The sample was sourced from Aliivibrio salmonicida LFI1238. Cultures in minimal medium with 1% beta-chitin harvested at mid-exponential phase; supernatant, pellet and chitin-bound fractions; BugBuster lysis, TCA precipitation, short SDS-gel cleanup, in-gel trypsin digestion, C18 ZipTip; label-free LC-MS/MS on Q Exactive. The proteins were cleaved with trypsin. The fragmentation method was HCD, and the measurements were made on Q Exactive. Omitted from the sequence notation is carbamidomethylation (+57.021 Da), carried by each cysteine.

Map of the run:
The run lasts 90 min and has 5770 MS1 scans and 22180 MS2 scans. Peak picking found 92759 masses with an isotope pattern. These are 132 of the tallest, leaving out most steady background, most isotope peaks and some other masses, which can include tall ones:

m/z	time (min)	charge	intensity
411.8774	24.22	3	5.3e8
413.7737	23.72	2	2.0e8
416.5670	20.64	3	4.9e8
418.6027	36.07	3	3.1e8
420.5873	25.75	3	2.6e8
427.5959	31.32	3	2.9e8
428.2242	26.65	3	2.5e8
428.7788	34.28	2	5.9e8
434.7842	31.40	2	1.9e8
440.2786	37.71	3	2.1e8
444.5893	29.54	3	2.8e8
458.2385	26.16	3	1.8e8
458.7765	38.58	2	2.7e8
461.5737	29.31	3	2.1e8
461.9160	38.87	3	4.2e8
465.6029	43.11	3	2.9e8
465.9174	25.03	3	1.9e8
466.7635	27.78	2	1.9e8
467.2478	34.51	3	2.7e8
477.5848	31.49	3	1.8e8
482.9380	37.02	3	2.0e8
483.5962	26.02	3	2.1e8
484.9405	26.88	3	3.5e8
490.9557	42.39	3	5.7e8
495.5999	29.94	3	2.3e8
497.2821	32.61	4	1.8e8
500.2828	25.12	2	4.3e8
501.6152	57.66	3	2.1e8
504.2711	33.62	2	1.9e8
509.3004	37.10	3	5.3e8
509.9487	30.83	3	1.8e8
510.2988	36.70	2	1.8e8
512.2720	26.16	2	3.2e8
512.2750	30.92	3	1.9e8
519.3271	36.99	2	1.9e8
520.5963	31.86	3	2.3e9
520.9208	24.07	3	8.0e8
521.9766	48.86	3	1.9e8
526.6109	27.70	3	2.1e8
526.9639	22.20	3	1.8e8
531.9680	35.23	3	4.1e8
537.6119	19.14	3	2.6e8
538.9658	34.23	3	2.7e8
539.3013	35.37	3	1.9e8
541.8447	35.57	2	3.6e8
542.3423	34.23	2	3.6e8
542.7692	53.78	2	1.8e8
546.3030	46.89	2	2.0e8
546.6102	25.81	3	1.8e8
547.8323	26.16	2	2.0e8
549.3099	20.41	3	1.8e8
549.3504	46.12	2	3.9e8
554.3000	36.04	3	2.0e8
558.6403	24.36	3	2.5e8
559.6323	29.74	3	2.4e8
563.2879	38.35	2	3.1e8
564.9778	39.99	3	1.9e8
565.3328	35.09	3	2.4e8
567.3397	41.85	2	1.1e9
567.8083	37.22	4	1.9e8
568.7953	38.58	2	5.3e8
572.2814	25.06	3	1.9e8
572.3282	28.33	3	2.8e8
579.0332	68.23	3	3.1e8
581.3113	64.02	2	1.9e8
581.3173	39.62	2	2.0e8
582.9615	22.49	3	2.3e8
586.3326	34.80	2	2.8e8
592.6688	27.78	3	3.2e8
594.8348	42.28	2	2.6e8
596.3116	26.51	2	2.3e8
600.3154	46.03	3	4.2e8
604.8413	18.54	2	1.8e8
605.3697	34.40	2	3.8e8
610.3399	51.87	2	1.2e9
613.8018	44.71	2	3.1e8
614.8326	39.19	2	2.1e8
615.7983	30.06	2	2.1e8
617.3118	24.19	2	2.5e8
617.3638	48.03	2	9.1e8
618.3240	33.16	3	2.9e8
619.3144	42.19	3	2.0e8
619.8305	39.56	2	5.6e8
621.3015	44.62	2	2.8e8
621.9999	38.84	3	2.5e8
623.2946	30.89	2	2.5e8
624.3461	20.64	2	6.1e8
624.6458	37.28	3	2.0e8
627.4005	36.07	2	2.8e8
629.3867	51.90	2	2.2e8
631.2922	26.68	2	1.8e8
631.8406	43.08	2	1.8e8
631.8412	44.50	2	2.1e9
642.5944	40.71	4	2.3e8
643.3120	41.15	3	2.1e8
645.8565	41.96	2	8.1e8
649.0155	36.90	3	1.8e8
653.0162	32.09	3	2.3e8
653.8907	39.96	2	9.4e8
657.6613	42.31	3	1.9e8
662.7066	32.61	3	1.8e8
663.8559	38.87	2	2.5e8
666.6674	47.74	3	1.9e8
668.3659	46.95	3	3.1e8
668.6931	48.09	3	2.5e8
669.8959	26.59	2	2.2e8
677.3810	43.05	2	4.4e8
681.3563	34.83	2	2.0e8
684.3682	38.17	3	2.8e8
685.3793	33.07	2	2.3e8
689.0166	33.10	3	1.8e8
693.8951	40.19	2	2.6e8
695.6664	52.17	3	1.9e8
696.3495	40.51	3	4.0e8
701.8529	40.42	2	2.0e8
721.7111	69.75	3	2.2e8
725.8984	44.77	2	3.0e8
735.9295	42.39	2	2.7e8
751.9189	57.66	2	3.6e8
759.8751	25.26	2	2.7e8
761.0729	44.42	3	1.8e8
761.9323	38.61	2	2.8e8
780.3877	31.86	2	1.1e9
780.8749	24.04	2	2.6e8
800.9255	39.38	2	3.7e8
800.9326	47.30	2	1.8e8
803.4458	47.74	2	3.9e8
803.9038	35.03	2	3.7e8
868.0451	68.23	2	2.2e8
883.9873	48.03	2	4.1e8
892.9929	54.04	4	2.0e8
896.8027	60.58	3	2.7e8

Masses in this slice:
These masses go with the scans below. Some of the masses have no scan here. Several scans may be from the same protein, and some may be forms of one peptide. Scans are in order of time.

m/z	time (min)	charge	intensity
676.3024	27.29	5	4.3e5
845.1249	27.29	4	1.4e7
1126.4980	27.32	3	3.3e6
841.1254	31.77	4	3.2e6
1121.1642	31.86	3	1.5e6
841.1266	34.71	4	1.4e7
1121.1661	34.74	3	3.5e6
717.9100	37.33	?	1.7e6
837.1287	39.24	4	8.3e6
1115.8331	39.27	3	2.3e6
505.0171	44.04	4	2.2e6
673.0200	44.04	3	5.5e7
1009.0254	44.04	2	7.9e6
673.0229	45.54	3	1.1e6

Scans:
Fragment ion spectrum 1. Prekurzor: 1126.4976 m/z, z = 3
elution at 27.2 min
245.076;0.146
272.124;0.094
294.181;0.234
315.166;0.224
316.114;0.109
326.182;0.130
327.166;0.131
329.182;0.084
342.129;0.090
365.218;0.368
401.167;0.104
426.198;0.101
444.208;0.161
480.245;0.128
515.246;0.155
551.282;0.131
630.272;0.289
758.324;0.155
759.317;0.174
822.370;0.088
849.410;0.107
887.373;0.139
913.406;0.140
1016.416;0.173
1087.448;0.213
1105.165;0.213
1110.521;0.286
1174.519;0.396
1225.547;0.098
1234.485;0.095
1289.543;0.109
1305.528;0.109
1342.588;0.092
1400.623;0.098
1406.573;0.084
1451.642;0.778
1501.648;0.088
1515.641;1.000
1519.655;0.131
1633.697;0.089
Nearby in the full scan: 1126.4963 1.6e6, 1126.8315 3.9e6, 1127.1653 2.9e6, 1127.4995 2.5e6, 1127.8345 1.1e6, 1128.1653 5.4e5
First choice: AKDEADEQEAM[Oxidation]ATLNTKPEDGGFGSAM[Oxidation]ADAFK
Confidence in the match: 99%
Source protein: 30S ribosomal protein S1 (rpsA, B6EIY0)
Identified fragments: 1515.64 -> y15 | 1451.64 -> y15-CH4SO | 1174.52 -> y12 | 365.22 -> y3 | 630.27 -> b6 | 1110.52 -> y12-CH4SO | 294.18 -> y2 | 315.17 -> b3 | 1087.45 -> b10 | 1105.17 -> precursor-CH4SO+++ | 759.32 -> b7 | 1016.42 -> b9 | 444.21 -> b4 | 758.32 -> y15++ | 515.25 -> b5 | 245.08 -> int. DE | 913.41 -> y9 | 887.37 -> b8 | 551.28 -> y5 | 1519.66 -> b14 | 480.25 -> y4 | 1305.53 -> b12 | 316.11 -> int. DEA | 1289.54 -> y13 | 849.41 -> y9-CH4SO | 426.20 -> b4-H2O | 1225.55 -> y13-CH4SO | 1234.49 -> b11 | 342.13 -> int. PED | 1633.70 -> b15 | 822.37 -> y16++ | 1501.65 -> b14-H2O | 329.18 -> int. TLN | 1406.57 -> b13

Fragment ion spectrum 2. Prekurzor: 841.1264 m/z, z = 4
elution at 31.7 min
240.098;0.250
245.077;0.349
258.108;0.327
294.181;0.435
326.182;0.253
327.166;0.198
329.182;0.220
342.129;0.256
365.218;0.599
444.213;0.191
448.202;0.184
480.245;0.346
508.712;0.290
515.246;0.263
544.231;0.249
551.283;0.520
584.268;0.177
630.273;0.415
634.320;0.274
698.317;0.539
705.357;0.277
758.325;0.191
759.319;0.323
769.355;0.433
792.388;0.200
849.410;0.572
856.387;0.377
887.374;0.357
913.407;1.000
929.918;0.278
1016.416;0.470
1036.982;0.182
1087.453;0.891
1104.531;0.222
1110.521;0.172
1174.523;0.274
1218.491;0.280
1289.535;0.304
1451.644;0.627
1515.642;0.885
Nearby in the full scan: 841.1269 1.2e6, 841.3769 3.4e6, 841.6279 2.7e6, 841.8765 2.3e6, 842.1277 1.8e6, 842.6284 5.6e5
Against scan 1, this peptide measures about 15.99 Da lighter. The peaks in common include that scan's y2, y3, y4, y5, y9, y12, y15 and y15++. Shifted by that mass: that scan's b11 to 1218.49, b12 to 1289.54.
First choice: AKDEADEQEAMATLNTKPEDGGFGSAM[Oxidation]ADAFK
Confidence in the match: 99%
Source protein: 30S ribosomal protein S1 (rpsA, B6EIY0)
Identified fragments: 913.41 -> y9 | 1087.45 -> b10 | 1515.64 -> y15 | 1451.64 -> y15-CH4SO | 365.22 -> y3 | 849.41 -> y9-CH4SO | 698.32 -> y6 | 551.28 -> y5 | 1016.42 -> b9 | 294.18 -> y2 | 769.36 -> y7 | 630.27 -> b6 | 856.39 -> y8 | 887.37 -> b8 | 245.08 -> int. DE | 480.25 -> y4 | 258.11 -> int. EQ | 759.32 -> b7 | 1289.54 -> b12 | 508.71 -> b9++ | 1218.49 -> b11 | 929.92 -> y18++ | 705.36 -> y7-CH4SO | 634.32 -> y6-CH4SO | 1174.52 -> y12 | 515.25 -> b5 | 342.13 -> int. PED | 240.10 -> int. EQ-H2O | 544.23 -> b10++ | 329.18 -> int. TLN | 792.39 -> y8-CH4SO | 758.33 -> y15++ | 444.21 -> b4 | 448.20 -> y9-H2O++ | 1036.98 -> b19++ | 1110.52 -> y12-CH4SO

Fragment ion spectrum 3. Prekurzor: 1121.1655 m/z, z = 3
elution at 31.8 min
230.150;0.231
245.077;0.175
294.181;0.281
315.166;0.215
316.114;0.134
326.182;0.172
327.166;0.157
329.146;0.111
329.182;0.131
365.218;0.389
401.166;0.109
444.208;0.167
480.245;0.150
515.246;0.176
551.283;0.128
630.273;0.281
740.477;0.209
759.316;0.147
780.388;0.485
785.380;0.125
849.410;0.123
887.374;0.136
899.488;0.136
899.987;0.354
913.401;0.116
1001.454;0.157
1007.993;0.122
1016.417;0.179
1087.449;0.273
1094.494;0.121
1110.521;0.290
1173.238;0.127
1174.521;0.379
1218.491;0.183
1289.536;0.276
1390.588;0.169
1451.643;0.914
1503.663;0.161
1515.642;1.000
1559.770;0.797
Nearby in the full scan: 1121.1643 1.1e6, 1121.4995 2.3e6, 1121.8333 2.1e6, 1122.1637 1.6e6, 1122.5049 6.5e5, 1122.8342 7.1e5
Same neutral mass as scan 2, at another charge and at about the same time. Recurring here: scan 2's b12, y2, y3, y4, y5, y9, y12 and y15.
First choice: AKDEADEQEAMATLNTKPEDGGFGSAM[Oxidation]ADAFK
Confidence in the match: 99%
Source protein: 30S ribosomal protein S1 (rpsA, B6EIY0)
Identified fragments: 1515.64 -> y15 | 1451.64 -> y15-CH4SO | 365.22 -> y3 | 1174.52 -> y12 | 1110.52 -> y12-CH4SO | 630.27 -> b6 | 294.18 -> y2 | 1289.54 -> b12 | 1087.45 -> b10 | 230.15 -> int. TK | 315.17 -> b3 | 1218.49 -> b11 | 1016.42 -> b9 | 515.25 -> b5 | 245.08 -> int. DE | 1390.59 -> b13 | 444.21 -> b4 | 1503.66 -> b14 | 480.25 -> y4 | 759.32 -> b7 | 887.37 -> b8 | 316.11 -> int. DEA | 329.18 -> int. TLN | 551.28 -> y5 | 849.41 -> y9-CH4SO | 1094.49 -> b20++ | 913.40 -> y9 | 329.15 -> int. QEA

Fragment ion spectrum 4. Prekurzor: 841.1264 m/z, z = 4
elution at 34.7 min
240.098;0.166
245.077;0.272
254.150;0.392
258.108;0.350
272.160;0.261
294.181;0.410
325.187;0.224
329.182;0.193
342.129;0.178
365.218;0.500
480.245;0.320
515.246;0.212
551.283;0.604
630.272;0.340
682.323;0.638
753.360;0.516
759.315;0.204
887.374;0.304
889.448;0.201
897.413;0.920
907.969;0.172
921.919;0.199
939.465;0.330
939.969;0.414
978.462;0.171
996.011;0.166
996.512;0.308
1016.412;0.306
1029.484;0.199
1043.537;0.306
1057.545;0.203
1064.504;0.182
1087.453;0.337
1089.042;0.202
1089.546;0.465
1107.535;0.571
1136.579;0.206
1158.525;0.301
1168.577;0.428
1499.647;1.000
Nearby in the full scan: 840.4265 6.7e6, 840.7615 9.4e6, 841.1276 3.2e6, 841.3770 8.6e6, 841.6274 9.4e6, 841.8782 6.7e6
The same precursor as scan 2, but 3 min later. A modification may sit on another residue here, which would move the fragments between the two sites. Recurring here: that scan's b7, b8, b9, b10, y2, y3, y4 and y5.
First choice: AKDEADEQEAM[Oxidation]ATLNTKPEDGGFGSAMADAFK
Confidence in the match: 99%
Source protein: 30S ribosomal protein S1 (rpsA, B6EIY0)
Identified fragments: 1499.65 -> y15 | 897.41 -> y9 | 682.32 -> y6 | 551.28 -> y5 | 753.36 -> y7 | 365.22 -> y3 | 294.18 -> y2 | 258.11 -> int. EQ | 630.27 -> b6 | 1087.45 -> b10 | 480.25 -> y4 | 1016.41 -> b9 | 887.37 -> b8 | 1158.53 -> y12 | 245.08 -> int. DE | 515.25 -> b5 | 759.32 -> b7 | 921.92 -> y18++ | 329.18 -> int. TLN | 1064.50 -> y21++ | 342.13 -> int. PED | 978.46 -> y19++ | 240.10 -> int. EQ-H2O

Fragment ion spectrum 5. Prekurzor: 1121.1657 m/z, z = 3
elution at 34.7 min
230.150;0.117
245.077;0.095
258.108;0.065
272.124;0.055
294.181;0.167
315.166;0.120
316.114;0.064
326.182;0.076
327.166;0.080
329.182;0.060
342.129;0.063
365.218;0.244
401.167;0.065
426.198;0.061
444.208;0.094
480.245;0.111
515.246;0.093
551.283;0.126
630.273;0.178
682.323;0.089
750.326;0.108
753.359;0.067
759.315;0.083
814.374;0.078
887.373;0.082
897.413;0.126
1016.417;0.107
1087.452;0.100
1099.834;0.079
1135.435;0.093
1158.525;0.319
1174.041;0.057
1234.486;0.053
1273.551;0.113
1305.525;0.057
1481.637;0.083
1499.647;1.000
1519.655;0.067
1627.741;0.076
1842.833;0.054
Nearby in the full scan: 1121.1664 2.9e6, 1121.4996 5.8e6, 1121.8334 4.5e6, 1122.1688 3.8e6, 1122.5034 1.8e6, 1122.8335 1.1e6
The same precursor as scan 3, but 3 min later. A modification may sit on another residue here, which would move the fragments between the two sites. The peaks in common include scan 3's b7, b8, b9, b10, y2, y3, y4 and y5.
First choice: AKDEADEQEAM[Oxidation]ATLNTKPEDGGFGSAMADAFK
Confidence in the match: 99%
Source protein: 30S ribosomal protein S1 (rpsA, B6EIY0)
Identified fragments: 1499.65 -> y15 | 1158.53 -> y12 | 365.22 -> y3 | 630.27 -> b6 | 294.18 -> y2 | 897.41 -> y9 | 551.28 -> y5 | 315.17 -> b3 | 230.15 -> int. TK | 1273.55 -> y13 | 480.25 -> y4 | 750.33 -> y15++ | 1016.42 -> b9 | 1087.45 -> b10 | 245.08 -> int. DE | 444.21 -> b4 | 515.25 -> b5 | 682.32 -> y6 | 1481.64 -> y15-H2O | 759.32 -> b7 | 887.37 -> b8 | 1099.83 -> precursor-CH4SO+++ | 814.37 -> y16++ | 1627.74 -> y16 | 1519.66 -> b14 | 753.36 -> y7 | 258.11 -> int. EQ | 316.11 -> int. DEA | 342.13 -> int. PED | 426.20 -> b4-H2O | 329.18 -> int. TLN | 1305.53 -> b12 | 1842.83 -> y18 | 1234.49 -> b11

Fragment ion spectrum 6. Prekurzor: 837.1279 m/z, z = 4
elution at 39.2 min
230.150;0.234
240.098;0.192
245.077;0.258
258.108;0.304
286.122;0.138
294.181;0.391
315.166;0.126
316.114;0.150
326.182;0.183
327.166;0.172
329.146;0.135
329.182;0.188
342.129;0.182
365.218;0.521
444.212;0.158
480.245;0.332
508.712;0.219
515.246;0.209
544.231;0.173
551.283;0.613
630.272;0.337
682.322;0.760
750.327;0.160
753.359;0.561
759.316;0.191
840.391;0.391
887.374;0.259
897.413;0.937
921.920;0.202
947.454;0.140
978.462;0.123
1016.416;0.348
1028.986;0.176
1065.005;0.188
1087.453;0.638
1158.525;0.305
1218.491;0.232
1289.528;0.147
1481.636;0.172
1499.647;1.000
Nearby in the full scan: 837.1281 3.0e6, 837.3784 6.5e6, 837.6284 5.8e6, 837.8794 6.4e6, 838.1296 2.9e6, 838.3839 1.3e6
Compared with scan 3, this peptide measures about 15.99 Da lighter. Shared peaks include scan 3's b9, b10, b11, b12, y2, y3, y4 and y5. Shifted by that mass: that scan's y9 to 897.41, y12 to 1158.53, y15 to 1499.65.
First choice: AKDEADEQEAMATLNTKPEDGGFGSAMADAFK
Confidence in the match: 99%
Source protein: 30S ribosomal protein S1 (rpsA, B6EIY0)
Identified fragments: 1499.65 -> y15 | 897.41 -> y9 | 682.32 -> y6 | 1087.45 -> b10 | 551.28 -> y5 | 753.36 -> y7 | 365.22 -> y3 | 294.18 -> y2 | 840.39 -> y8 | 1016.42 -> b9 | 630.27 -> b6 | 480.25 -> y4 | 1158.53 -> y12 | 258.11 -> int. EQ | 887.37 -> b8 | 245.08 -> int. DE | 230.15 -> int. TK | 1218.49 -> b11 | 508.71 -> b9++ | 515.25 -> b5 | 921.92 -> y18++ | 240.10 -> int. EQ-H2O | 759.32 -> b7 | 329.18 -> int. TLN | 342.13 -> int. PED | 1028.99 -> y20++ | 544.23 -> b10++ | 1481.64 -> y15-H2O | 750.33 -> y15++ | 444.21 -> b4 | 316.11 -> int. DEA | 1289.53 -> b12 | 329.15 -> int. QEA | 315.17 -> b3 | 978.46 -> y19++

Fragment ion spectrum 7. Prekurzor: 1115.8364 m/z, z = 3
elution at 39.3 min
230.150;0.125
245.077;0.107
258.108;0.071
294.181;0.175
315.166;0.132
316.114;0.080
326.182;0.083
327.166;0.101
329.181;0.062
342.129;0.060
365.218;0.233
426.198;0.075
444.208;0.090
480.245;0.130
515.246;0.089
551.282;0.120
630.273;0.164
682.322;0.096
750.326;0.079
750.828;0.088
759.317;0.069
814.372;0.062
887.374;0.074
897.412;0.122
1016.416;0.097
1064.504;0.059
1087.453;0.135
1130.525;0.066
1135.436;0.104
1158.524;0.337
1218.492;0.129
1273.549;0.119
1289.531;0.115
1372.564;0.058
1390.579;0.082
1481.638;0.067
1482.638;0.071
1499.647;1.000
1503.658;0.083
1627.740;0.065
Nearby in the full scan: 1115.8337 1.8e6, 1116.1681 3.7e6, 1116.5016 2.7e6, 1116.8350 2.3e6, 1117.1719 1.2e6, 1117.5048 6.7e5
The same neutral mass as scan 6, at another charge and at about the same time. The peaks in common include that scan's y3, y4, y5, y6, y9, y12, y15 and y15++.
First choice: AKDEADEQEAMATLNTKPEDGGFGSAMADAFK
Confidence in the match: 99%
Source protein: 30S ribosomal protein S1 (rpsA, B6EIY0)
Identified fragments: 1499.65 -> y15 | 1158.52 -> y12 | 365.22 -> y3 | 294.18 -> y2 | 630.27 -> b6 | 1087.45 -> b10 | 315.17 -> b3 | 480.25 -> y4 | 1218.49 -> b11 | 230.15 -> int. TK | 897.41 -> y9 | 551.28 -> y5 | 1273.55 -> y13 | 1289.53 -> b12 | 245.08 -> int. DE | 1016.42 -> b9 | 682.32 -> y6 | 444.21 -> b4 | 515.25 -> b5 | 750.83 -> y15++ 13C | 1503.66 -> b14 | 1390.58 -> b13 | 316.11 -> int. DEA | 750.33 -> y15++ | 426.20 -> b4-H2O | 887.37 -> b8 | 258.11 -> int. EQ | 1482.64 -> y15-H2O 13C | 759.32 -> b7 | 1481.64 -> y15-H2O | 1627.74 -> y16 | 329.18 -> int. TLN | 814.37 -> y16++ | 342.13 -> int. PED | 1064.50 -> y21++ | 1372.56 -> b13-H2O

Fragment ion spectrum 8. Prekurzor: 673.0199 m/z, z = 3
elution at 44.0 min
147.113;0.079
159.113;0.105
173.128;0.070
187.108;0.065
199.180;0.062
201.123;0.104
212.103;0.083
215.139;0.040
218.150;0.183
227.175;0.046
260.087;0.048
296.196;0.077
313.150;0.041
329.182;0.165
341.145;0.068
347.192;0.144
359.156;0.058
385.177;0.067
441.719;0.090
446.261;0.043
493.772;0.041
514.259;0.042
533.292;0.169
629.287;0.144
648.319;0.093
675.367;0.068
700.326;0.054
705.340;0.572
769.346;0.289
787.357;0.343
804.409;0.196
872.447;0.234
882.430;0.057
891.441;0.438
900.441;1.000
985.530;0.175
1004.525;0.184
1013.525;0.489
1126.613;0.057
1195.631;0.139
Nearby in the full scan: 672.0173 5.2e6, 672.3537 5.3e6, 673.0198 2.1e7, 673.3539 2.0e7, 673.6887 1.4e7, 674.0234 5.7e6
First choice: DRIEDASLILSVGDSVEAK
Confidence in the match: 99%
Source protein: 30S ribosomal protein S1 (rpsA, B6EIY0)
Identified fragments: 900.44 -> b8 | 705.34 -> y7 | 1013.53 -> b9 | 891.44 -> y9 | 787.36 -> b7 | 769.35 -> b7-H2O | 872.45 -> a8 | 804.41 -> y8 | 1004.53 -> y10 | 218.15 -> y2 | 985.53 -> a9 | 533.29 -> y5 | 329.18 -> y3-H2O | 347.19 -> y3 | 629.29 -> b5 | 1195.63 -> b11-H2O | 159.11 -> int. SV-CO | 201.12 -> y2-NH3 | 648.32 -> y6 | 441.72 -> b8-H2O++ | 147.11 -> y1 | 385.18 -> b7-H2O++ | 187.11 -> int. SV | 199.18 -> int. LI-CO | 359.16 -> int. SVGD | 1126.61 -> b10 | 882.43 -> b8-H2O | 700.33 -> b6 | 260.09 -> int. GDS | 227.18 -> int. LI | 446.26 -> y4 | 514.26 -> b4

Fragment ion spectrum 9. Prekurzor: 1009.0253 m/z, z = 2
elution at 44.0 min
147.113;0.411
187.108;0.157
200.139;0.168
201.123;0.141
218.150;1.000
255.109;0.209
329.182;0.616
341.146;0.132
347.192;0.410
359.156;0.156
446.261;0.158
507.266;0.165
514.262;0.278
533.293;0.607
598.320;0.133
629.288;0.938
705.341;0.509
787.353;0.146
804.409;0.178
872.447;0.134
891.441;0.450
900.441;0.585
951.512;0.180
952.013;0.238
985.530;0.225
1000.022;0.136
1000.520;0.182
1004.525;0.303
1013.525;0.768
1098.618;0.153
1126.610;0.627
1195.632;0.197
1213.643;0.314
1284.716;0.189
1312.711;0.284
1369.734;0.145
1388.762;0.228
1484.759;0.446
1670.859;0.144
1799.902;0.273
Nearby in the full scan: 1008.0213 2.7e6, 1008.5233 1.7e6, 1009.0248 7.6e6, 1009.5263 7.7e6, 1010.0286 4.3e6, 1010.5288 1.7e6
Same neutral mass as scan 8, at another charge and at about the same time. The peaks in common include scan 8's y2, y3, y4, y5, y7, y8, y9 and y10.
First choice: DRIEDASLILSVGDSVEAK
Confidence in the match: 99%
Source protein: 30S ribosomal protein S1 (rpsA, B6EIY0)
Identified fragments: 218.15 -> y2 | 629.29 -> b5 | 1013.53 -> b9 | 1126.61 -> b10 | 329.18 -> y3-H2O | 533.29 -> y5 | 900.44 -> b8 | 705.34 -> y7 | 891.44 -> y9 | 1484.76 -> b14 | 147.11 -> y1 | 347.19 -> y3 | 1213.64 -> b11 | 1004.53 -> y10 | 1312.71 -> b12 | 514.26 -> b4 | 1799.90 -> b17 | 952.01 -> y18++ 13C | 1388.76 -> y14 | 985.53 -> a9 | 255.11 -> b2-NH3 | 1195.63 -> b11-H2O | 1284.72 -> a12 | 1000.52 -> precursor-NH3++ | 951.51 -> y18++ | 804.41 -> y8 | 200.14 -> y2-H2O | 507.27 -> b9++ | 446.26 -> y4 | 187.11 -> int. SV | 359.16 -> int. SVGD | 1098.62 -> a10 | 787.35 -> b7 | 1369.73 -> b13 | 1670.86 -> b16 | 201.12 -> y2-NH3 | 1000.02 -> precursor-H2O++ | 872.45 -> a8 | 598.32 -> b11-H2O++

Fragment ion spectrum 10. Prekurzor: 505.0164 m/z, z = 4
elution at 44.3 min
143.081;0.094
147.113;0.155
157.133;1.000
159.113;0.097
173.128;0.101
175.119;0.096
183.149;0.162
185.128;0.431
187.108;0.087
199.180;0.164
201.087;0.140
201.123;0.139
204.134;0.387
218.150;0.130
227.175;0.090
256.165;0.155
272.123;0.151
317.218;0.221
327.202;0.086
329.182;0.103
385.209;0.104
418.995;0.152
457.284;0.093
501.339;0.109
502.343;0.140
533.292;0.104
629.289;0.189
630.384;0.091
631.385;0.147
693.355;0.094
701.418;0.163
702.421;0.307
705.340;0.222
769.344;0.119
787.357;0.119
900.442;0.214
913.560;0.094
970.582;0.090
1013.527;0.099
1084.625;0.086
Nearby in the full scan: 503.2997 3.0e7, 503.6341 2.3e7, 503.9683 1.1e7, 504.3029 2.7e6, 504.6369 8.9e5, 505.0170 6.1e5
Same neutral mass as scan 9, in a different charge state and at about the same time. Shared peaks include scan 9's b5, b7, b8, b9, y1, y2, y5 and y7.
First choice: DRIEDASLILSVGDSVEAK
Confidence in the match: 90%
Source protein: 30S ribosomal protein S1 (rpsA, B6EIY0)
Identified fragments: 705.34 -> y7 | 900.44 -> b8 | 629.29 -> b5 | 147.11 -> y1 | 272.12 -> int. VGD | 201.12 -> y2-NH3 | 218.15 -> y2 | 787.36 -> b7 | 769.34 -> b7-H2O | 533.29 -> y5 | 329.18 -> y3-H2O | 1013.53 -> b9

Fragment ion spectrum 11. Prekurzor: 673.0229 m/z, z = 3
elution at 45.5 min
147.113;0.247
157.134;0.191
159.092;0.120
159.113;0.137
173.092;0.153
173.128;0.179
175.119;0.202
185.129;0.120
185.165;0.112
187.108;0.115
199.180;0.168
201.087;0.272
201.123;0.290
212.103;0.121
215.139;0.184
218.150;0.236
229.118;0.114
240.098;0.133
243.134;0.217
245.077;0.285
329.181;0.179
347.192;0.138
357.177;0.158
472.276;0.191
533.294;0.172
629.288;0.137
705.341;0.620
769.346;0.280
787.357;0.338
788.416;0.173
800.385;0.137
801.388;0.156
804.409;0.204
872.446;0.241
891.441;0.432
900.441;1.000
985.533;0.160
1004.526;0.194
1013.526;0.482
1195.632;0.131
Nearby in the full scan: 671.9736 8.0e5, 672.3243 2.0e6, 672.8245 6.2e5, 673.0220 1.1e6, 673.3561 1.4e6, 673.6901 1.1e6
Same precursor as scan 8, but 2 min later. The peaks in common include scan 8's y1, y2, y3, y5, y7, y8, y9 and y10.
First choice: DRIEDASLILSVGDSVEAK
Confidence in the match: 98%
Source protein: 30S ribosomal protein S1 (rpsA, B6EIY0)
Identified fragments: 900.44 -> b8 | 705.34 -> y7 | 1013.53 -> b9 | 891.44 -> y9 | 787.36 -> b7 | 201.12 -> y2-NH3 | 245.08 -> int. ED | 769.35 -> b7-H2O | 201.09 -> int. EA | 147.11 -> y1 | 872.45 -> a8 | 218.15 -> y2 | 243.13 -> int. IE | 804.41 -> y8 | 1004.53 -> y10 | 215.14 -> int. IE-CO | 329.18 -> y3-H2O | 533.29 -> y5 | 985.53 -> a9 | 173.09 -> int. EA-CO | 347.19 -> y3 | 629.29 -> b5 | 159.11 -> int. SV-CO | 1195.63 -> b11-H2O | 187.11 -> int. SV | 229.12 -> int. VE

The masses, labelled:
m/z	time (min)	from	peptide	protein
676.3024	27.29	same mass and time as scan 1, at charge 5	AKDEADEQEAM[Oxidation]ATLNTKPEDGGFGSAM[Oxidation]ADAFK	rpsA
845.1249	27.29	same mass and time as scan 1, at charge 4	AKDEADEQEAM[Oxidation]ATLNTKPEDGGFGSAM[Oxidation]ADAFK	rpsA
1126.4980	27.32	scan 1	AKDEADEQEAM[Oxidation]ATLNTKPEDGGFGSAM[Oxidation]ADAFK	rpsA
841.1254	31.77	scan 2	AKDEADEQEAMATLNTKPEDGGFGSAM[Oxidation]ADAFK	rpsA
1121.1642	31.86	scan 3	AKDEADEQEAMATLNTKPEDGGFGSAM[Oxidation]ADAFK	rpsA
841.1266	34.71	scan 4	AKDEADEQEAM[Oxidation]ATLNTKPEDGGFGSAMADAFK	rpsA
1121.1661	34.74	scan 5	AKDEADEQEAM[Oxidation]ATLNTKPEDGGFGSAMADAFK	rpsA
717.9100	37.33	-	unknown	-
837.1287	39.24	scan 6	AKDEADEQEAMATLNTKPEDGGFGSAMADAFK	rpsA
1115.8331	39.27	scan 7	AKDEADEQEAMATLNTKPEDGGFGSAMADAFK	rpsA
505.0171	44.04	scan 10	DRIEDASLILSVGDSVEAK	rpsA
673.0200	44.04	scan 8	DRIEDASLILSVGDSVEAK	rpsA
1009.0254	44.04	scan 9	DRIEDASLILSVGDSVEAK	rpsA
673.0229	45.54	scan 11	DRIEDASLILSVGDSVEAK	rpsA

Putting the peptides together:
- Scans 1, 2, 3, 4, 5, 6, 7, 8, 9, 10 and 11: 2 peptides of 30S ribosomal protein S1 (rpsA, B6EIY0). These scans cover residues 486-504 and 521-552 of its 557 residues.